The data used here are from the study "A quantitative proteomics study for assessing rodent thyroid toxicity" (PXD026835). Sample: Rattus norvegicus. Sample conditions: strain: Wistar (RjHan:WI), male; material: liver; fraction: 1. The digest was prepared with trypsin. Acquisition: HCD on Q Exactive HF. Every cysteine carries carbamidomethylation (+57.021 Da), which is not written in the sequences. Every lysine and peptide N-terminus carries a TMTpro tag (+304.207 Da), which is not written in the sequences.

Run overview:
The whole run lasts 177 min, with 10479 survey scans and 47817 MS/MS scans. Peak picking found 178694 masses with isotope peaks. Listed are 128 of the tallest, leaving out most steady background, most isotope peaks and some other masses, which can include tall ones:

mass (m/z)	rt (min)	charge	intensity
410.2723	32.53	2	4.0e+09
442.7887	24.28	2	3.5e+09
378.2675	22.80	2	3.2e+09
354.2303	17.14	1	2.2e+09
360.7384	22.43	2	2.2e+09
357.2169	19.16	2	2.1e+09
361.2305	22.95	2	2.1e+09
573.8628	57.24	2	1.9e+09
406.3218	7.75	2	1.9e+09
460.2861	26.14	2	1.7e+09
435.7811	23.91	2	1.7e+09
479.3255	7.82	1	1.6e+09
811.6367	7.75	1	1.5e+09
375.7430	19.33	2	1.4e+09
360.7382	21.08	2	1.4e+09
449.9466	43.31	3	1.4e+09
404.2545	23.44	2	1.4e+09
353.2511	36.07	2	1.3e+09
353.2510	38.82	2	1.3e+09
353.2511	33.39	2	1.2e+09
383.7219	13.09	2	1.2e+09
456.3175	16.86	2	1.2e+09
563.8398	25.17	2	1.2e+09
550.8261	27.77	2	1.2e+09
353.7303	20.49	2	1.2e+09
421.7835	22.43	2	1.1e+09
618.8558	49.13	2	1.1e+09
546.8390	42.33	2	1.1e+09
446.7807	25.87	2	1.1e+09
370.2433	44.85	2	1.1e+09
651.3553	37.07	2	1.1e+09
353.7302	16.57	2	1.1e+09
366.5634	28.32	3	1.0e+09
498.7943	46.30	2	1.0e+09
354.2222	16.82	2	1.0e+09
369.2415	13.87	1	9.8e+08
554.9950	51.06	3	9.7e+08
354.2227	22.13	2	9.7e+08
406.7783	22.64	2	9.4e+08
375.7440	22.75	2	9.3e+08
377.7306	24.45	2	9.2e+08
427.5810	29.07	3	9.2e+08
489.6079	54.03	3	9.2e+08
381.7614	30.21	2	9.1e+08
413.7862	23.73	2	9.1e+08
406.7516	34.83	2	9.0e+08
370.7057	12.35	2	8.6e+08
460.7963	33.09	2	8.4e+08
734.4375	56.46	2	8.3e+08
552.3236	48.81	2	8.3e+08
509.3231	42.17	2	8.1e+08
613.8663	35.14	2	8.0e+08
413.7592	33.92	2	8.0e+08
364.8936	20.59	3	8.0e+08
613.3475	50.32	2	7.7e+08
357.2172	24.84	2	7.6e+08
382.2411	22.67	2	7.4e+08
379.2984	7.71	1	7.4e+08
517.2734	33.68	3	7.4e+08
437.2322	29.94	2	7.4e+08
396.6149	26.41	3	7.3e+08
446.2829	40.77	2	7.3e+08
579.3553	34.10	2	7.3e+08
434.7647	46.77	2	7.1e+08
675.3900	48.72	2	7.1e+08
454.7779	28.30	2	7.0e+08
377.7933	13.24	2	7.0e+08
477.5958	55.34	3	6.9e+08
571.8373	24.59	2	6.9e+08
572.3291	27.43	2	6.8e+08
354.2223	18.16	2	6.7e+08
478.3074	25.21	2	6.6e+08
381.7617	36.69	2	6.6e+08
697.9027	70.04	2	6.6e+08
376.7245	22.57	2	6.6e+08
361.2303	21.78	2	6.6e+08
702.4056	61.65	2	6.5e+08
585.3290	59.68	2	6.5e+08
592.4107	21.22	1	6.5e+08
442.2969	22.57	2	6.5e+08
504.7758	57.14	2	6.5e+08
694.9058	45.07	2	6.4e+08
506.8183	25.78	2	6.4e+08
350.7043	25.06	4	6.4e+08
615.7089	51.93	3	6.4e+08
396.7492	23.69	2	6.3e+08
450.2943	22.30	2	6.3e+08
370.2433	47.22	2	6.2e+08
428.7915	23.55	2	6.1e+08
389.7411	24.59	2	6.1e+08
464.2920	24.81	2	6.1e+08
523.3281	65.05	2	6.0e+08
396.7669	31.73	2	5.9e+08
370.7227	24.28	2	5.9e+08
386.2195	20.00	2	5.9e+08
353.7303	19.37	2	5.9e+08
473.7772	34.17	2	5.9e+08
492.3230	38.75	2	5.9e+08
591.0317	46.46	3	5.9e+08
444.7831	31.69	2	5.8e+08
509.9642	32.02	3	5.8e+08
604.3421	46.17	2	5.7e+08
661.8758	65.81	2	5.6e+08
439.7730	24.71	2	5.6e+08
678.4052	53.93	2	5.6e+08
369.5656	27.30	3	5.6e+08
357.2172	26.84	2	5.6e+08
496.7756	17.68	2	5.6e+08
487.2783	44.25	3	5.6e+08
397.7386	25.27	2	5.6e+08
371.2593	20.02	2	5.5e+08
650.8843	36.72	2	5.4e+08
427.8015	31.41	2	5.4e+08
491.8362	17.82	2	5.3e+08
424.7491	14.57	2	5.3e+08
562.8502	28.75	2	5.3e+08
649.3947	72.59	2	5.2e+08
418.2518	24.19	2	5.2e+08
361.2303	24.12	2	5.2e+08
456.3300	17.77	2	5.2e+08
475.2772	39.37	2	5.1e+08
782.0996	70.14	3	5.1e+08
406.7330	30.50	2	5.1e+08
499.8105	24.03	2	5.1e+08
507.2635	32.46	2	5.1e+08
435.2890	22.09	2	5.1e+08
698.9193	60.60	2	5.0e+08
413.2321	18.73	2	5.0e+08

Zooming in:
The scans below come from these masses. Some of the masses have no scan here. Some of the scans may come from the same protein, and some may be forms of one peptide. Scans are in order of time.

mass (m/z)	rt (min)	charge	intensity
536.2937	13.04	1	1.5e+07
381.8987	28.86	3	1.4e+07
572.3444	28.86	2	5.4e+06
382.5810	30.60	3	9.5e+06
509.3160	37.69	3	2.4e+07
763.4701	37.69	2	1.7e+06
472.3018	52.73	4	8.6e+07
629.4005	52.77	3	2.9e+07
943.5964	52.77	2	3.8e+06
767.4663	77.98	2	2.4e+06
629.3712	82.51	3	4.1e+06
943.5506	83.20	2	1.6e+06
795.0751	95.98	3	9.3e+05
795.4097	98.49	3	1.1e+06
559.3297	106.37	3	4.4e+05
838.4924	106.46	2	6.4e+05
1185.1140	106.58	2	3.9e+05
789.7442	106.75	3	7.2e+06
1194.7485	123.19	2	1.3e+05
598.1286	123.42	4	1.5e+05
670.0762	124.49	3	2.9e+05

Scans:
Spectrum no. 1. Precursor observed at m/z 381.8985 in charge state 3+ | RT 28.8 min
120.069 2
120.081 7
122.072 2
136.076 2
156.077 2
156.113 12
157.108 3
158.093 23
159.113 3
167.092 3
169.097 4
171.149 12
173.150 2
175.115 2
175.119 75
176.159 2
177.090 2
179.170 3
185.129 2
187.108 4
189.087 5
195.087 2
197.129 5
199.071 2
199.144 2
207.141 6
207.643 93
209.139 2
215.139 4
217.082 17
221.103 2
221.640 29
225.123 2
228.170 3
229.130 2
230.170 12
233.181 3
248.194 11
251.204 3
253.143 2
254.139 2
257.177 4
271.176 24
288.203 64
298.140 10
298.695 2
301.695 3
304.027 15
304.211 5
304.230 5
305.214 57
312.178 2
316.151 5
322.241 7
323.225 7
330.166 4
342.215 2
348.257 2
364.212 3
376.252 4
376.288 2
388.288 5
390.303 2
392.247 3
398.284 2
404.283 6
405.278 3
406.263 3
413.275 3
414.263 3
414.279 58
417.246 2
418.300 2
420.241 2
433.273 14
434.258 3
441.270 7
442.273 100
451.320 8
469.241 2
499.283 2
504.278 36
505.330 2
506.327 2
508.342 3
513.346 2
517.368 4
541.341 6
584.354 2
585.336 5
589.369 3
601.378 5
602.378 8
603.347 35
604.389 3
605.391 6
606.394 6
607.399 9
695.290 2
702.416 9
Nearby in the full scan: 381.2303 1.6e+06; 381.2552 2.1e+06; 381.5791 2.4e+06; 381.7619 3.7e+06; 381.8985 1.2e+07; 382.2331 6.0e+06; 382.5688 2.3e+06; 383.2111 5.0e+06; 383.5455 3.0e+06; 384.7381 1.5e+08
Possible peptides:
  HVVSEIR	confident
Protein: Galactokinase (Galk1, A0A8I6ARU6)
Fragment matches:
y1-H2O+ 157.108
y1-NH3+ 158.093
internal VS-CO 159.113
internal VS-H2O 169.097
internal VV-CO 171.149
y1+ 175.119
internal VS 187.108
internal SE-CO 189.087
internal SE-H2O 199.071
internal VV 199.144
internal SE 217.082
b1++ 221.640
b2++ 271.176
y2+ 288.203
internal VSE-H2O 298.140
intact tag 305.214
internal VSE 316.151
internal SEI 330.166
a1+ 414.279
y3+ 417.246
b1+ 442.273
y4+ 504.278
a2+ 513.346
b2+ 541.341
y5-H2O+ 585.336
y5+ 603.347
y6+ 702.416

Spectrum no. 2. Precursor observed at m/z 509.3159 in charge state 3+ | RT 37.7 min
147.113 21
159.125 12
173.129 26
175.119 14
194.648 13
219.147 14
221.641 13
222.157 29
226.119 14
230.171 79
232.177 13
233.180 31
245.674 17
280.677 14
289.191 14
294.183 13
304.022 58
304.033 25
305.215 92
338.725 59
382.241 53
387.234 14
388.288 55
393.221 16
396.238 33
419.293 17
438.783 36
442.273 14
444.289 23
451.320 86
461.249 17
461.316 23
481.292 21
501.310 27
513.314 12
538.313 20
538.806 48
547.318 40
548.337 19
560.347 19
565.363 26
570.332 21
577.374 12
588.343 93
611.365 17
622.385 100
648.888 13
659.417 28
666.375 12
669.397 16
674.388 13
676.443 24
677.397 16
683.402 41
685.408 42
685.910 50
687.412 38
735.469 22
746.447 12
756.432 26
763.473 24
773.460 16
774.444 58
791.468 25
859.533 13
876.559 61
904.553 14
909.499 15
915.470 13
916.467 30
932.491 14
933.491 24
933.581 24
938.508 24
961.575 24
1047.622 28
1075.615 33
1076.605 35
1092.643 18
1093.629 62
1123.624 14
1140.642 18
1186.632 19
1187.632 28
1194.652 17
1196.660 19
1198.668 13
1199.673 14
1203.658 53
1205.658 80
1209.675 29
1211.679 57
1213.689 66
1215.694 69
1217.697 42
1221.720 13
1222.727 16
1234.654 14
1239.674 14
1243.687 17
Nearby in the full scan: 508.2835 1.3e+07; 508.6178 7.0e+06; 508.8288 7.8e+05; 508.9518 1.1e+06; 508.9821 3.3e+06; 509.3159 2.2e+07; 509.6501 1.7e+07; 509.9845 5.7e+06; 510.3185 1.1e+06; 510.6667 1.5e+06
Possible peptides:
  RGSVSLGNK	confident
Protein: Sorbitol dehydrogenase (Sord, P27867)
Fragment matches:
b3-H2O++ 294.183
intact tag 305.215
b5-H2O++ 387.234
b5++ 396.238
y1+ 451.320
b1+ 461.316
b7++ 481.292
b2-NH3+ 501.310
b8++ 538.313
y2-NH3+ 548.337
y2+ 565.363
a3+ 577.374
b3-NH3+ 588.343
y3+ 622.385
b4-NH3+ 687.412
y4+ 735.469
p++ 763.473
b5-H2O+ 773.460
b5-NH3+ 774.444
b5+ 791.468
a6+ 876.559
b6+ 904.553
a7+ 933.581
b7+ 961.575
y8-H2O+ 1047.622
b8+ 1075.615

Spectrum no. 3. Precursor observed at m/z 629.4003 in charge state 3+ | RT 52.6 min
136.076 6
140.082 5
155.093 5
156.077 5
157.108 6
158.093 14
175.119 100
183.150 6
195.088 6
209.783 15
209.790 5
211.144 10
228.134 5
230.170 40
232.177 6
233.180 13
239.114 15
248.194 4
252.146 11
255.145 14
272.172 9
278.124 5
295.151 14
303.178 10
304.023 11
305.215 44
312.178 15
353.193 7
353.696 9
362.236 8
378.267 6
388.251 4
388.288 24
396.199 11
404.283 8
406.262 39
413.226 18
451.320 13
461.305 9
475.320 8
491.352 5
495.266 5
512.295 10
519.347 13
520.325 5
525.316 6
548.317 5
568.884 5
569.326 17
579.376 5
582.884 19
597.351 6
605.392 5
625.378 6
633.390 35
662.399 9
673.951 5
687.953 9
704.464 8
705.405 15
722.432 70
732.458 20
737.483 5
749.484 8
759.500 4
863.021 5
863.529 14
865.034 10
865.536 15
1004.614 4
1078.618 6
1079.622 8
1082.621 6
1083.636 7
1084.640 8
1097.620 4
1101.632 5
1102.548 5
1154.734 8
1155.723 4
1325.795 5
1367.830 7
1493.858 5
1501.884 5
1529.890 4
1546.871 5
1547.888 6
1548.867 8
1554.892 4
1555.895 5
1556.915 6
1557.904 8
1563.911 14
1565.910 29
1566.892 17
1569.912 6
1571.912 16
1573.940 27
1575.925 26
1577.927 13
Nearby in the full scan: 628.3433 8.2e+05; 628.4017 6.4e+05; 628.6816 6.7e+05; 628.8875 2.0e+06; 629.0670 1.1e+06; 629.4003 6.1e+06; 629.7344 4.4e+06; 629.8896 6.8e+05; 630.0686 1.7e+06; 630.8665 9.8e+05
Possible peptides:
  TLNVKPLVTHR	confident
Protein: Sorbitol dehydrogenase (Sord, P27867)
Fragment matches:
y1-H2O+ 157.108
y1-NH3+ 158.093
y1+ 175.119
y2-NH3+ 295.151
intact tag 305.215
y2+ 312.178
a1+ 378.267
y3-NH3+ 396.199
b1+ 406.262
y3+ 413.226
a2+ 491.352
y4-NH3+ 495.266
y4+ 512.295
b2+ 519.347
internal PLVTH 548.317
b5++ 582.884
a3+ 605.392
y5+ 625.378
b3+ 633.390
b7++ 687.953
a4+ 704.464
y6-NH3+ 705.405
y6+ 722.432
b4+ 732.458
b8++ 737.483
internal LNVK 759.500
y7+ 1154.734

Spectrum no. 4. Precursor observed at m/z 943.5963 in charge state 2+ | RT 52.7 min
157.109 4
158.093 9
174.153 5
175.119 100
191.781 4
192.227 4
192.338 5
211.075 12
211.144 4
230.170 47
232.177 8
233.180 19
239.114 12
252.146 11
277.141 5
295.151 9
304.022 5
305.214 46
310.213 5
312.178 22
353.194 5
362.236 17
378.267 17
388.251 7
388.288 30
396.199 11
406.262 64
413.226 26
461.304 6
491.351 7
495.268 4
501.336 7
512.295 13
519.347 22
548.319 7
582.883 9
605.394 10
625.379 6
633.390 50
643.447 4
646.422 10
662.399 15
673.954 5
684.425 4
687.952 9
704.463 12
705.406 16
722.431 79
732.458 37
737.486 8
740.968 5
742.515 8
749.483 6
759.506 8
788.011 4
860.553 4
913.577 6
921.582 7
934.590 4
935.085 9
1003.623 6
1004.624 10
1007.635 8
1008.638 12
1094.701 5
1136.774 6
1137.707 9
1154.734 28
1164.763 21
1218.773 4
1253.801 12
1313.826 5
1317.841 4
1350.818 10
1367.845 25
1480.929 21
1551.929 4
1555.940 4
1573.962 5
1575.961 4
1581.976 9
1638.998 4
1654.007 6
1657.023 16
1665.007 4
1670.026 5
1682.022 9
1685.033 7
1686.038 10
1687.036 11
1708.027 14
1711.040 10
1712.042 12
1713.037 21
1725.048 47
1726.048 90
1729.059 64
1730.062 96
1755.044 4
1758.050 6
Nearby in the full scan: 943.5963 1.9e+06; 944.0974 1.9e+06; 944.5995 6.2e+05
Same neutral mass as scan 3, in a different charge state and at about the same time. Recurring here: scan 3's b8++, y1+, y2+, y3+, y4+, y5+, y6+ and y7+.
Possible peptides:
  TLNVKPLVTHR	confident
Protein: Sorbitol dehydrogenase (Sord, P27867)
Fragment matches:
y1-H2O+ 157.109
y1-NH3+ 158.093
y1+ 175.119
internal PL 211.144
internal TH 239.114
y2-NH3+ 295.151
intact tag 305.214
internal PLV 310.213
y2+ 312.178
a1+ 378.267
y3-NH3+ 396.199
b1+ 406.262
y3+ 413.226
a2+ 491.351
y4-NH3+ 495.268
b2-H2O+ 501.336
y4+ 512.295
b2+ 519.347
internal PLVTH 548.319
b5++ 582.883
a3+ 605.394
y5+ 625.379
b3+ 633.390
internal KPL 643.447
internal NVK 646.422
y9++ 684.425
b7++ 687.952
a4+ 704.463
y6-NH3+ 705.406
y6+ 722.431
b4+ 732.458
b8++ 737.486
y10++ 740.968
internal VKPL 742.515
internal LNVK 759.506
b9++ 788.011
p-H2O++ 934.590
p-NH3++ 935.085
y7-NH3+ 1137.707
y7+ 1154.734
b5+ 1164.763
y8+ 1253.801
y9-NH3+ 1350.818
y9+ 1367.845
y10+ 1480.929

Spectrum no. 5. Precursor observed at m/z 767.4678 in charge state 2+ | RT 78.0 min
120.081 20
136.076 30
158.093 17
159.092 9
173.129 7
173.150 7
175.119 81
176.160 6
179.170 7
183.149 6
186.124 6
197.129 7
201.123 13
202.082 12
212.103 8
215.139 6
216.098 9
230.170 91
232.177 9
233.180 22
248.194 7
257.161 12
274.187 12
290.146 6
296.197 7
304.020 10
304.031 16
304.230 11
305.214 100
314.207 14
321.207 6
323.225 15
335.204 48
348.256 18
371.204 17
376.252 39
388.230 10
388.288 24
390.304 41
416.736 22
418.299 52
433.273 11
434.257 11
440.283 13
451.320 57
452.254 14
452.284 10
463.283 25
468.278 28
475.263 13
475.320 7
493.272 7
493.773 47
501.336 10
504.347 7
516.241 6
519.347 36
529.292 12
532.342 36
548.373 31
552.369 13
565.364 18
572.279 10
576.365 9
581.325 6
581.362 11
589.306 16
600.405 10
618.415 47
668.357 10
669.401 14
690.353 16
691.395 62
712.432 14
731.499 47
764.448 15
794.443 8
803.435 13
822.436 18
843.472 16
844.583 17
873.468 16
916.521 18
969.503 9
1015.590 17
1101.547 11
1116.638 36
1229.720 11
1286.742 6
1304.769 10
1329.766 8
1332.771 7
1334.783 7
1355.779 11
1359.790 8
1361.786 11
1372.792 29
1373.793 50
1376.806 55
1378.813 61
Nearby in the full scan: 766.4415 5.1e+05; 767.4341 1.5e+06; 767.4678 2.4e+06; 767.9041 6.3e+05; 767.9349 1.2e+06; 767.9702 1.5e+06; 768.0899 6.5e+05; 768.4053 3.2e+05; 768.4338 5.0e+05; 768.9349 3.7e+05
Possible peptides:
  LTVLITNSNVR	confident
Protein: Galactokinase (Galk1, A0A8I6ARU6)
Fragment matches:
y1-NH3+ 158.093
y1+ 175.119
y2-NH3+ 257.161
y2+ 274.187
internal TVL-H2O 296.197
intact tag 305.214
internal TVL 314.207
y3-NH3+ 371.204
y3+ 388.230
a1+ 390.304
b1+ 418.299
y4+ 475.263
b2-H2O+ 501.336
b2+ 519.347
y5-NH3+ 572.279
y5+ 589.306
b3-H2O+ 600.405
b3+ 618.415
y6+ 690.353
b4+ 731.499
y7+ 803.435
b5+ 844.583
y8+ 916.521
y9+ 1015.590
y10+ 1116.638
Probable co-eluting peptide: ASLDMFNK (2+), giving y1+ 451.320, b2+ 463.283, y2+ 565.364, b3+ 576.365, b4+ 691.395, y3+ 712.432, b5+ 822.436, y4+ 843.472, b6+ 969.503

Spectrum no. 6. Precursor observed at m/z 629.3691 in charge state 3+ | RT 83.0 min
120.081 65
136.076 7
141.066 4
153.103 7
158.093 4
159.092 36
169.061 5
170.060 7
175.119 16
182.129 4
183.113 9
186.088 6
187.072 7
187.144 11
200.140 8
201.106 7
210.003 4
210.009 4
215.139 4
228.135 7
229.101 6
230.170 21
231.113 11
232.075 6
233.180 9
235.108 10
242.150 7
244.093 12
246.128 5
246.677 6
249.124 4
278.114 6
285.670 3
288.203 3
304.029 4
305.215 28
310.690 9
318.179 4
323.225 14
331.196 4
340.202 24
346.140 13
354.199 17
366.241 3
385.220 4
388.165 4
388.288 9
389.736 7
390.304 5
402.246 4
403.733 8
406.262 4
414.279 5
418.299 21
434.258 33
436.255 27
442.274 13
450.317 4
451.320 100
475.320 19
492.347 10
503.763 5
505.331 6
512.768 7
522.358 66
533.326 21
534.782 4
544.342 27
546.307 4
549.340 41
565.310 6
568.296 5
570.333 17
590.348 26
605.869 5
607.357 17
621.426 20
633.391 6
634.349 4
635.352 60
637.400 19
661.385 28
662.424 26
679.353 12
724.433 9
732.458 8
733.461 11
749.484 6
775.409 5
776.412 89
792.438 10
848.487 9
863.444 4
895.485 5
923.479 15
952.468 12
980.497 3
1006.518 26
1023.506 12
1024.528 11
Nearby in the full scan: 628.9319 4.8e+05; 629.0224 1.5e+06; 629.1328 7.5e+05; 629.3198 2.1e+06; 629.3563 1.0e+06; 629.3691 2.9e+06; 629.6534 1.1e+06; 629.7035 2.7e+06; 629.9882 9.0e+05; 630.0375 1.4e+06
Possible peptides:
  EVGADFTIQVAK	confident
Protein: Sorbitol dehydrogenase (Sord, P27867)
Fragment matches:
imm F 120.081
internal VGA 228.135
internal GAD 244.093
intact tag 305.215
a1+ 406.262
b1+ 434.258
y1+ 451.320
a2+ 505.331
y2+ 522.358
b2+ 533.326
b3+ 590.348
y3+ 621.426
a4+ 633.391
b4+ 661.385
y4-NH3+ 732.458
y4+ 749.484
b5+ 776.412
a6+ 895.485
b6+ 923.479
b7-H2O+ 1006.518
b7+ 1024.528

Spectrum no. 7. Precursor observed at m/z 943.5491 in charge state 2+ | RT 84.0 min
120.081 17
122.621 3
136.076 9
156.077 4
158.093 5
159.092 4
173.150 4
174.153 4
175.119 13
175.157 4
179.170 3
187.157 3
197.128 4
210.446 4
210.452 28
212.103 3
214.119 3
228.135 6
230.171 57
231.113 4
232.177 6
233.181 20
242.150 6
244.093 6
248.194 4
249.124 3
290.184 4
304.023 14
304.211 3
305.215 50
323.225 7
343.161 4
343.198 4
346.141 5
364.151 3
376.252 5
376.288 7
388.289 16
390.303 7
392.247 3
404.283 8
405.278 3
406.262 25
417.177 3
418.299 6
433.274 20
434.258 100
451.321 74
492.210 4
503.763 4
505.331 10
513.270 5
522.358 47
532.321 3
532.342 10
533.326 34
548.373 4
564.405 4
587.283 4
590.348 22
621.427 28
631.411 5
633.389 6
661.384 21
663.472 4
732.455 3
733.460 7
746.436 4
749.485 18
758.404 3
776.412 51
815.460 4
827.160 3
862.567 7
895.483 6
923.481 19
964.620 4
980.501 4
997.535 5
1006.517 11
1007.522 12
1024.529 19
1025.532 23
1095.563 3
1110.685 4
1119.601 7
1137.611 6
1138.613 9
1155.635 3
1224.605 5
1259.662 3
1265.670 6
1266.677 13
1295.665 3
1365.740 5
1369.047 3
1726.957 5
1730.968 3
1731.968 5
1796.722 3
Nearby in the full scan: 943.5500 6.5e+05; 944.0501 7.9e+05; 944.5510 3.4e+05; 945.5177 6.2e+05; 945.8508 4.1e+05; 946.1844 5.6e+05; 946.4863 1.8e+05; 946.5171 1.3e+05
The same neutral mass as scan 6, in a different charge state. Recurring here: that scan's b4+, b5+, b6+, b7+, y1+, y2+, y3+ and y4+.
Possible peptides:
  EVGADFTIQVAK	confident
Protein: Sorbitol dehydrogenase (Sord, P27867)
Fragment matches:
imm F 120.081
internal QV 228.135
internal FT-H2O 231.113
internal IQ 242.150
internal GAD 244.093
internal FT 249.124
intact tag 305.215
internal VGAD 343.161
internal TIQ 343.198
internal DFT-H2O 346.141
internal DFT 364.151
a1+ 406.262
b1+ 434.258
y1+ 451.321
a2+ 505.331
y2+ 522.358
b2+ 533.326
b3+ 590.348
y3+ 621.427
a4+ 633.389
b4+ 661.384
y4-NH3+ 732.455
y4+ 749.485
b5-H2O+ 758.404
b5+ 776.412
y5+ 862.567
a6+ 895.483
b6+ 923.481
b7-H2O+ 1006.517
b7-H2O+ isotope 1007.522
b7+ 1024.529
b7+ isotope 1025.532
y7+ 1110.685
b8-H2O+ 1119.601
b8+ 1137.611
b9+ 1265.670

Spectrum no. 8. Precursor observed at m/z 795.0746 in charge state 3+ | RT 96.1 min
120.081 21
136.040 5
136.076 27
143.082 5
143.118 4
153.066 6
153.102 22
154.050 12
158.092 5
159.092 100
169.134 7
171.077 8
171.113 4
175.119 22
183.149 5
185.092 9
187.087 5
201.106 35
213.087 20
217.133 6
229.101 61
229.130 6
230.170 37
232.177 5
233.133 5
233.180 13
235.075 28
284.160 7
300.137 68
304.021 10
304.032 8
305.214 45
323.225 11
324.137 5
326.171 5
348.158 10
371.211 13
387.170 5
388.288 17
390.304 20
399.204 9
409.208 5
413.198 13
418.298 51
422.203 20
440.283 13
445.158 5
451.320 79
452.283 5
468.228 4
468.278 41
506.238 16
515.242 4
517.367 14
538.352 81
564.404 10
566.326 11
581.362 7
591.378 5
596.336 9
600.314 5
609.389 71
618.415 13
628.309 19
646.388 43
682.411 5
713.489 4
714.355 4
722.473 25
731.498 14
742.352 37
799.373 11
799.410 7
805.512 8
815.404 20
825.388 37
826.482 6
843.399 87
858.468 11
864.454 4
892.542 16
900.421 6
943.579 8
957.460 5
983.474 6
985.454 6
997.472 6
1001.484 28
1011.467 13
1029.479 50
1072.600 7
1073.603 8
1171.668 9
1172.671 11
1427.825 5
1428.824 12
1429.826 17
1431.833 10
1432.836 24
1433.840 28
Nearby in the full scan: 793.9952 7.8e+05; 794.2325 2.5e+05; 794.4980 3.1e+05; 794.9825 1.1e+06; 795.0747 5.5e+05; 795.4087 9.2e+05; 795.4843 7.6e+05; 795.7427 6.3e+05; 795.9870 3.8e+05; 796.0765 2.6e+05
Possible peptides:
  YCNTWPMAVSM[Oxidation]LASK	leaning
  YCNTWPM[Oxidation]AVSMLASK	doubtful
The doubt is over which residue is modified.
Protein: Sorbitol dehydrogenase (Sord, P27867)
Fragment matches under the best match:
imm Y 136.076
imm W 159.092
internal PMA 300.137
intact tag 305.214
internal SM[Oxidation]L 348.158
internal PMAV 399.204
a1+ 440.283
y1+ 451.320
b1+ 468.278
y2+ 538.352
y3-H2O+ 591.378
a2+ 600.314
y3+ 609.389
b2+ 628.309
a3+ 714.355
y4+ 722.473
b3+ 742.352
y5-CH4SO+ 805.512
a4+ 815.404
b4-H2O+ 825.388
b4+ 843.399
y6-CH4SO+ 892.542
a5+ 1001.484
b5-H2O+ 1011.467
b5+ 1029.479
Probable co-eluting peptide: LVTLPDITSVAR (2+), giving y1+ 175.119, b2+ 517.367, b3+ 618.415, y6+ 646.388, b4+ 731.498, y8+ 858.468, b6+ 943.579, y10+ 1072.600, y11+ 1171.668

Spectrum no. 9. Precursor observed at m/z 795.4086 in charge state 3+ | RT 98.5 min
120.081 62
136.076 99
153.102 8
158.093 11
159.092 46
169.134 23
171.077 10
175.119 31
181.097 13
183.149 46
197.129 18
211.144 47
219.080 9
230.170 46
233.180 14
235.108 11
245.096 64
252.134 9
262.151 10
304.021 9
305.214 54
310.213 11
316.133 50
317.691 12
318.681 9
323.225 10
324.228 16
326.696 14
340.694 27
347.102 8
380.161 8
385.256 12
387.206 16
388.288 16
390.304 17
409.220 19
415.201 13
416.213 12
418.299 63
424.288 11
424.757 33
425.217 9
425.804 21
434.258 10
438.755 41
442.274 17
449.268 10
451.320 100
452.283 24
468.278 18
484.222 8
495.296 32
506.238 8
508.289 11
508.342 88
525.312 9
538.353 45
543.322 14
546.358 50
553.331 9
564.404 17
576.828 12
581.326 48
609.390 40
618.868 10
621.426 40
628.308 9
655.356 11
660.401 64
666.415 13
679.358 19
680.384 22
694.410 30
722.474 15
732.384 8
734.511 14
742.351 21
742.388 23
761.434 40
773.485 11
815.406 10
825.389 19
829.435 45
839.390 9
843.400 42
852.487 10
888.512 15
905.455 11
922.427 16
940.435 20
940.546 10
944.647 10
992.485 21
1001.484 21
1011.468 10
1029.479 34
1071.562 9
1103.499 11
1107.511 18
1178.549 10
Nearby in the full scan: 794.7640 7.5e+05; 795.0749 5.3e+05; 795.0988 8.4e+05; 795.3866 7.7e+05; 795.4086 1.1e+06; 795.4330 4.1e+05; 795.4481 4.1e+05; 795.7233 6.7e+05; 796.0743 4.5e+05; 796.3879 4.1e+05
Possible peptides:
  YCNTWPM[Oxidation]AVSMLASK at M+1	fairly confident
  YCNTWPMAVSM[Oxidation]LASK at M+1	doubtful
The doubt is over which residue is modified.
Protein: Sorbitol dehydrogenase (Sord, P27867)
Fragment matches under the best match:
imm Y 136.076
imm W 159.092
intact tag 305.214
internal PM[Oxidation]A 316.133
internal PM[Oxidation]AV 415.201
y1+ 451.320
b1+ 468.278
y2+ 538.353
y3+ 609.390
b2+ 628.308
y4+ 722.474
b3+ 742.351
a4+ 815.406
b4-H2O+ 825.389
b4+ 843.400
y6+ 940.546
a5+ 1001.484
b5-H2O+ 1011.468
b5+ 1029.479

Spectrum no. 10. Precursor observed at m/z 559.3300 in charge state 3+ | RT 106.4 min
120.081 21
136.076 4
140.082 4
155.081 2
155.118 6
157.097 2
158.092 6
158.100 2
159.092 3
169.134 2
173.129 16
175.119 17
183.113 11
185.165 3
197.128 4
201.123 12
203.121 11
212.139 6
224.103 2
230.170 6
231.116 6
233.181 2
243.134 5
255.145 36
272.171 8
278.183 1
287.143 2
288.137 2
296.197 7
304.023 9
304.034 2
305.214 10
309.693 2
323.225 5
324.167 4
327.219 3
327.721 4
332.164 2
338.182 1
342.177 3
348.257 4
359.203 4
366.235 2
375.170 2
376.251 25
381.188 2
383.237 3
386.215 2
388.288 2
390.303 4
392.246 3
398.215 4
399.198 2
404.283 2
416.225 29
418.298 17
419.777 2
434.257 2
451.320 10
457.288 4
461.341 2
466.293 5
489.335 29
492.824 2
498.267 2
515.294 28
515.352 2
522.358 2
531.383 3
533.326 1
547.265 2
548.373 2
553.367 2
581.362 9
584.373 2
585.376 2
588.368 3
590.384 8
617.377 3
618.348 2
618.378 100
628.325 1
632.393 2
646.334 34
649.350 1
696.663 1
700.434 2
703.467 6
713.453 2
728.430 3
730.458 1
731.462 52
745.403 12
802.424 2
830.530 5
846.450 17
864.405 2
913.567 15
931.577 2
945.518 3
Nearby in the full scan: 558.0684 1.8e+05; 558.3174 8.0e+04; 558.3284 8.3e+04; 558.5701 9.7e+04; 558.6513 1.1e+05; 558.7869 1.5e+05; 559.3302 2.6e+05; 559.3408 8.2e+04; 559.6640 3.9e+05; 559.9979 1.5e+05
Possible peptides:
  ALELVTVMVGSPR	confident
Protein: Galactokinase (Galk1, A0A8I6ARU6)
Fragment matches:
internal VG 157.097
y1-NH3+ 158.092
internal VT-CO 173.129
y1+ 175.119
internal VT-H2O 183.113
internal VT 201.123
internal VM-CO 203.121
internal VM 231.116
internal LE 243.134
y2-NH3+ 255.145
y2+ 272.171
internal MVG 288.137
intact tag 305.214
internal TVM 332.164
y3-NH3+ 342.177
a1+ 348.257
y3+ 359.203
internal MVGS 375.170
b1+ 376.251
y4-H2O+ 398.215
y4-NH3+ 399.198
y4+ 416.225
a2+ 461.341
b2+ 489.335
y5-NH3+ 498.267
y5+ 515.294
a3+ 590.384
b3+ 618.378
y6-H2O+ 628.325
y6+ 646.334
a4+ 703.467
b4-H2O+ 713.453
b4+ 731.462
y7+ 745.403
b5+ 830.530
y8+ 846.450
b6-H2O+ 913.567
b6+ 931.577
y9+ 945.518

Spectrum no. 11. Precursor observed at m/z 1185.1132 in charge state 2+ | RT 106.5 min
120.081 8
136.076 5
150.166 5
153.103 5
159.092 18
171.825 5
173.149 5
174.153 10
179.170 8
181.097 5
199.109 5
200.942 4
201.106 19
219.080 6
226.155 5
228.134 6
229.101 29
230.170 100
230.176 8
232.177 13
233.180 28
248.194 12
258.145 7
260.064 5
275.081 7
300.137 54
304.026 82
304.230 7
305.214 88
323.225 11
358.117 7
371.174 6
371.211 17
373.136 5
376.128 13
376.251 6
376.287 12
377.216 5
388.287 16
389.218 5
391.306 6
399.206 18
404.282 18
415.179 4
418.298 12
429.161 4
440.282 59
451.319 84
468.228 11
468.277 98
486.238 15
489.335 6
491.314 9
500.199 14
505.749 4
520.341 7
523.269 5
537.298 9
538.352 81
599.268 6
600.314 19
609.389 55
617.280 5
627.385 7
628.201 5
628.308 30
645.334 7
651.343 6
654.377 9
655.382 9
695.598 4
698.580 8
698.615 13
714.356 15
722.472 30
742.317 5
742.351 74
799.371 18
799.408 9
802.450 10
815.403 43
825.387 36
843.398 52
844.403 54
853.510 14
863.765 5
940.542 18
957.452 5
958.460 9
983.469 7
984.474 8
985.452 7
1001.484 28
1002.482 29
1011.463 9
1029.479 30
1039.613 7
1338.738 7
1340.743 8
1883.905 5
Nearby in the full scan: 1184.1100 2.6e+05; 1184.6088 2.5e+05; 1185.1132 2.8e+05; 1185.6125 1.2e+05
Possible peptides:
  YCNTWPMAVSMLASK at M+2	confident
Protein: Sorbitol dehydrogenase (Sord, P27867)
Fragment matches:
imm Y 136.076
imm W 159.092
internal PM-CO 201.106
internal SM 219.080
internal PM 229.101
internal AVS 258.145
internal CN 275.081
internal PMA 300.137
intact tag 305.214
internal CNT-H2O 358.117
internal CNT 376.128
internal PMAV 399.206
internal WPM 415.179
a1+ 440.282
y1+ 451.319
b1+ 468.277
internal PMAVS 486.238
y2-H2O+ 520.341
y2+ 538.352
a2+ 600.314
y3+ 609.389
internal PMAVSM 617.280
b2+ 628.308
a3+ 714.356
y4+ 722.472
b3+ 742.351
a4+ 815.403
b4-H2O+ 825.387
b4+ 843.398
b4+ isotope 844.403
y5+ 853.510
y6+ 940.542
a5+ 1001.484
a5+ isotope 1002.482
b5-H2O+ 1011.463
b5+ 1029.479
y7+ 1039.613
y10+ 1338.738

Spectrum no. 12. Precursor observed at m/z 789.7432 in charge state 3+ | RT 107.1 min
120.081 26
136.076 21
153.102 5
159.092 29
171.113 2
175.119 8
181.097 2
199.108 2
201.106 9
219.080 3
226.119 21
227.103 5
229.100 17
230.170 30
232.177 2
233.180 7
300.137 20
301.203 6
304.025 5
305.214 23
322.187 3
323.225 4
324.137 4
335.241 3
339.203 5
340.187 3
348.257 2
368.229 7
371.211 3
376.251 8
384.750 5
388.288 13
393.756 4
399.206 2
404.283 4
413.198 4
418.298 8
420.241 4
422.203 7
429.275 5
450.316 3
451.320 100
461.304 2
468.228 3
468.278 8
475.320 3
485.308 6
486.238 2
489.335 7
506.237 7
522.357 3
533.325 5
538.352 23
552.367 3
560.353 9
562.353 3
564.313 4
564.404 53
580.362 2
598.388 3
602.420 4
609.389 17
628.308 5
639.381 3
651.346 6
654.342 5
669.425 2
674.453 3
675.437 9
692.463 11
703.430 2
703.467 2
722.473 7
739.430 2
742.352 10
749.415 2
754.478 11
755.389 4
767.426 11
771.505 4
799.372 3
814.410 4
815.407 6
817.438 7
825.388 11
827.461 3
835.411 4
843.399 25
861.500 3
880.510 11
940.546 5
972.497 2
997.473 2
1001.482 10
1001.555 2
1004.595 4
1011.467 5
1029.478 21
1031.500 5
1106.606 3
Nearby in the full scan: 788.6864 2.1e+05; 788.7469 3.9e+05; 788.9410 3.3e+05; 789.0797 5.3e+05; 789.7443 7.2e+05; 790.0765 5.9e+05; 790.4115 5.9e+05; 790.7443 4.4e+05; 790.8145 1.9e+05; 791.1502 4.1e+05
Possible peptides:
  YCNTWPMAVSMLASK	confident
Protein: Sorbitol dehydrogenase (Sord, P27867)
Fragment matches:
imm Y 136.076
imm W 159.092
internal PMA 300.137
intact tag 305.214
internal PMAV 399.206
y1+ 451.320
b1+ 468.278
internal PMAVS 486.238
y2+ 538.352
y3+ 609.389
b2+ 628.308
y4+ 722.473
b3+ 742.352
a4+ 815.407
b4-H2O+ 825.388
b4+ 843.399
y6+ 940.546
a5+ 1001.482
b5-H2O+ 1011.467
b5+ 1029.478
Probable co-eluting peptide: DFSLLPELHALSTGMK (3+), giving y3+ 639.381, b3+ 654.342, b4+ 767.426, y5+ 827.461, b5+ 880.510, b7+ 1106.606

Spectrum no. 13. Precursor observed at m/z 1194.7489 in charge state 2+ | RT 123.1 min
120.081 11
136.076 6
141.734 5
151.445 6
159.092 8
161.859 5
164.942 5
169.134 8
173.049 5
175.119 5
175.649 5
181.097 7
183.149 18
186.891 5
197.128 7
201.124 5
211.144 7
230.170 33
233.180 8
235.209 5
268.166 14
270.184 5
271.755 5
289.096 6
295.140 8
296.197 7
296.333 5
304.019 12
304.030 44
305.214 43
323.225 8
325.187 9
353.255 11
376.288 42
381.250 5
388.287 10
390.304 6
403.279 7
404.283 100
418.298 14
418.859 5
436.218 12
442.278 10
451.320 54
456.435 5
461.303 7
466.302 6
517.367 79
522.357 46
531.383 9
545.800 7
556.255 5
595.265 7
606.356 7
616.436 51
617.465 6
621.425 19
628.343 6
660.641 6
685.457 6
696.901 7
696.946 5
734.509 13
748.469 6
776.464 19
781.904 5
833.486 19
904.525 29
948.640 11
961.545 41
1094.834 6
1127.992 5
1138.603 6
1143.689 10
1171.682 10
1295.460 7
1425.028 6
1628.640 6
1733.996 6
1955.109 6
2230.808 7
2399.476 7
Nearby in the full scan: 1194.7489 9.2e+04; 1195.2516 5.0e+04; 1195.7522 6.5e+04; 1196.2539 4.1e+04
Possible peptides:
  VLVCGAGPIGIVTLLVAK	confident
Protein: Sorbitol dehydrogenase (Sord, P27867)
Fragment matches:
internal PI-CO 183.149
internal VT 201.124
internal PI 211.144
internal GPI 268.166
internal GIV 270.184
internal CGA 289.096
intact tag 305.214
internal GPIG 325.187
a1+ 376.288
internal PIGI 381.250
b1+ 404.283
y1+ 451.320
b2+ 517.367
y2+ 522.357
b3+ 616.436
y3+ 621.425
y4+ 734.509
a4+ 748.469
b4+ 776.464
b5+ 833.486
b6+ 904.525
y6+ 948.640
b7+ 961.545
a9+ 1143.689
b9+ 1171.682

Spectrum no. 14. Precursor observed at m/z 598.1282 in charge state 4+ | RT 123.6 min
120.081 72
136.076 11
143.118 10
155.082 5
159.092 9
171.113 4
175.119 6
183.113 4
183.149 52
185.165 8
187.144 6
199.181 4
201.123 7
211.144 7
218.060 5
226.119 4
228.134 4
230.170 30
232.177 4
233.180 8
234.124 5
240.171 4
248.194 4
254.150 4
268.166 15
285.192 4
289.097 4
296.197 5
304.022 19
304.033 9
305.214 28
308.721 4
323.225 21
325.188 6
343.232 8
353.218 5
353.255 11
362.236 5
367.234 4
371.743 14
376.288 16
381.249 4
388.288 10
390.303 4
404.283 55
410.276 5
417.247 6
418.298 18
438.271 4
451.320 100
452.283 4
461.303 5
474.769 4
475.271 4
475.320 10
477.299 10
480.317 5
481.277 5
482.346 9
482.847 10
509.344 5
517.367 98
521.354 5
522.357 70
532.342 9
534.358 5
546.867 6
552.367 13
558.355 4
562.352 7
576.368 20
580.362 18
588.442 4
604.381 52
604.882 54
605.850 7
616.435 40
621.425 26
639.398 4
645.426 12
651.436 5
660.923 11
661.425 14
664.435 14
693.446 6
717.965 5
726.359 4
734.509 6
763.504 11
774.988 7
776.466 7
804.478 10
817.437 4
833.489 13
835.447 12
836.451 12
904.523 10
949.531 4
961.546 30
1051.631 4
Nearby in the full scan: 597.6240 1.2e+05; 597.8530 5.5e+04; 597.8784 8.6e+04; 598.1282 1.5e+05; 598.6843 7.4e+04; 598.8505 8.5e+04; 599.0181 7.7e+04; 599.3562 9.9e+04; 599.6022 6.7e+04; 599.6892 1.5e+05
Possible peptides:
  VLVCGAGPIGIVTLLVAK at M+1	confident
Protein: Sorbitol dehydrogenase (Sord, P27867)
Fragment matches:
internal AGP 226.119
internal GPI 268.166
internal CGA 289.097
intact tag 305.214
internal GPIG 325.188
a1+ 376.288
internal PIGI 381.249
b1+ 404.283
y1+ 451.320
internal PIGIV 480.317
b2+ 517.367
y2+ 522.357
a3+ 588.442
b3+ 616.435
y3+ 621.425
y4+ 734.509
b4+ 776.466
b5+ 833.489
b6+ 904.523
b7+ 961.546

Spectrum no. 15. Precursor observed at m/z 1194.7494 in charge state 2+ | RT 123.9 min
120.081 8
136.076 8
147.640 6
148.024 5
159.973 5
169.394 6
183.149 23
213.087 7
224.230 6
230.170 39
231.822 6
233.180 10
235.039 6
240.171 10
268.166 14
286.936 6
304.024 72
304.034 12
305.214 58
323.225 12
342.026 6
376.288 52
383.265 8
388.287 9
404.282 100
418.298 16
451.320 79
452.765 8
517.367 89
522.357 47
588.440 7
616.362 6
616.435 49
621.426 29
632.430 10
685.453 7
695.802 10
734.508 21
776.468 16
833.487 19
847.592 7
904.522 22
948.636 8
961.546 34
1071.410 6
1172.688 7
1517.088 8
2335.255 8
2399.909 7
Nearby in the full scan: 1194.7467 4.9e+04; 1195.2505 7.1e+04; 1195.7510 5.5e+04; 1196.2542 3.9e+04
The same precursor as scan 13. The peaks in common include scan 13's b5+, b6+, b7+, y1+, y2+, y3+, y4+ and y6+.
Possible peptides:
  VLVCGAGPIGIVTLLVAK	confident
Protein: Sorbitol dehydrogenase (Sord, P27867)
Fragment matches:
internal GPI 268.166
intact tag 305.214
a1+ 376.288
internal IGIV 383.265
b1+ 404.282
y1+ 451.320
b2+ 517.367
y2+ 522.357
a3+ 588.440
b3+ 616.435
y3+ 621.426
y4+ 734.508
b4+ 776.468
b5+ 833.487
y5+ 847.592
b6+ 904.522
y6+ 948.636
b7+ 961.546

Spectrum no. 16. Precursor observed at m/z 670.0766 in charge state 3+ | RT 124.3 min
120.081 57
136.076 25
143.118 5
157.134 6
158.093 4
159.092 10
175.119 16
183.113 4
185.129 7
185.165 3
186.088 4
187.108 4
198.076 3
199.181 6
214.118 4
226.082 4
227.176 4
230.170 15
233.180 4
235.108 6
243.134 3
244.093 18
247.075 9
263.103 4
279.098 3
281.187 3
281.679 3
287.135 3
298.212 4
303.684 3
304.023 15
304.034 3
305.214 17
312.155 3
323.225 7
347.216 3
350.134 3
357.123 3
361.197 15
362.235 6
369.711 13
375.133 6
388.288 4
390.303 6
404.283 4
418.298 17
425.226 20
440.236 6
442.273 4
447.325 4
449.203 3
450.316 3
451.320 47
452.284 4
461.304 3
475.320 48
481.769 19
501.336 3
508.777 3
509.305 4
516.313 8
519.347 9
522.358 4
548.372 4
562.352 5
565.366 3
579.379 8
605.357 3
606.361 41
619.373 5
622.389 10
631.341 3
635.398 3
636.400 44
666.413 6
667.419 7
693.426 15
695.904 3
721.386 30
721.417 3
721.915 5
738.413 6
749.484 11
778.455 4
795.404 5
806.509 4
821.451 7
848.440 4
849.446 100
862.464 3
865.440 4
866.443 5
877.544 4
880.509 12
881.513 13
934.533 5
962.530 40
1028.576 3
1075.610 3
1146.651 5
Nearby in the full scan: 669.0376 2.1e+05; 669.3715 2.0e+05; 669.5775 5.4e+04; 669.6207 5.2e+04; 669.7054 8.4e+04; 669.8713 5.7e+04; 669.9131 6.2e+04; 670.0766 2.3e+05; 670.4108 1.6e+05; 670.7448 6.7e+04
Possible peptides:
  GIMDQLIALLGQK	confident
Protein: Galactokinase (Galk1, A0A8I6ARU6)
Fragment matches:
internal IA-CO 157.134
internal GQ-CO 158.093
internal IA 185.129
internal GQ 186.088
internal LI-CO 199.181
internal LI 227.176
internal DQ 244.093
internal MD 247.075
y2-NH3++ 281.679
internal LIA 298.212
intact tag 305.214
b1+ 362.235
internal MDQ 375.133
a2+ 447.325
y1+ 451.320
b2+ 475.320
y2-NH3+ 562.352
y2+ 579.379
b3+ 606.361
y3-NH3+ 619.373
y3+ 636.400
y10-NH3++ 693.426
b4+ 721.386
y4+ 749.484
a5+ 821.451
b5+ 849.446
a6+ 934.533
b6+ 962.530
b7+ 1075.610
b8+ 1146.651

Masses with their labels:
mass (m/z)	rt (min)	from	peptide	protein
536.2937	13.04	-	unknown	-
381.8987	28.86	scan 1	HVVSEIR	Galk1
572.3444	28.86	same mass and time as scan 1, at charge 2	HVVSEIR	Galk1
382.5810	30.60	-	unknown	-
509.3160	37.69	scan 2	RGSVSLGNK	Sord
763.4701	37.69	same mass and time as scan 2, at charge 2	RGSVSLGNK	Sord
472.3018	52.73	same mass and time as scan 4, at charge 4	TLNVKPLVTHR	Sord
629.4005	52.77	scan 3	TLNVKPLVTHR	Sord
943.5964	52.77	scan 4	TLNVKPLVTHR	Sord
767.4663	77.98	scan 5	LTVLITNSNVR	Galk1
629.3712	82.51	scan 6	EVGADFTIQVAK	Sord
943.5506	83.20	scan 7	EVGADFTIQVAK	Sord
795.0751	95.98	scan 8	YCNTWPMAVSM[Oxidation]LASK (site uncertain)	Sord
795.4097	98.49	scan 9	YCNTWPM[Oxidation]AVSMLASK at M+1 (site uncertain)	Sord
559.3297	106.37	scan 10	ALELVTVMVGSPR	Galk1
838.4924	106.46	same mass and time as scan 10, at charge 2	ALELVTVMVGSPR	Galk1
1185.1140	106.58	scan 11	YCNTWPMAVSMLASK at M+2	Sord
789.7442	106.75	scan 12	YCNTWPMAVSMLASK	Sord
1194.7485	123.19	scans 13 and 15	VLVCGAGPIGIVTLLVAK	Sord
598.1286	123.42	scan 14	VLVCGAGPIGIVTLLVAK at M+1	Sord
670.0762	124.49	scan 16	GIMDQLIALLGQK	Galk1

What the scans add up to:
- Scans 1, 5, 10 and 16: 4 peptides of Galactokinase (Galk1, A0A8I6ARU6). These scans cover residues 56-68, 183-195, 218-228 and 280-286 of its 441 residues.
- Scans 2, 3, 4, 6, 7, 8, 9, 11, 12, 13, 14 and 15: 5 peptides of Sorbitol dehydrogenase (Sord, P27867). These scans cover residues 167-193, 215-226 and 300-325 of its 357 residues.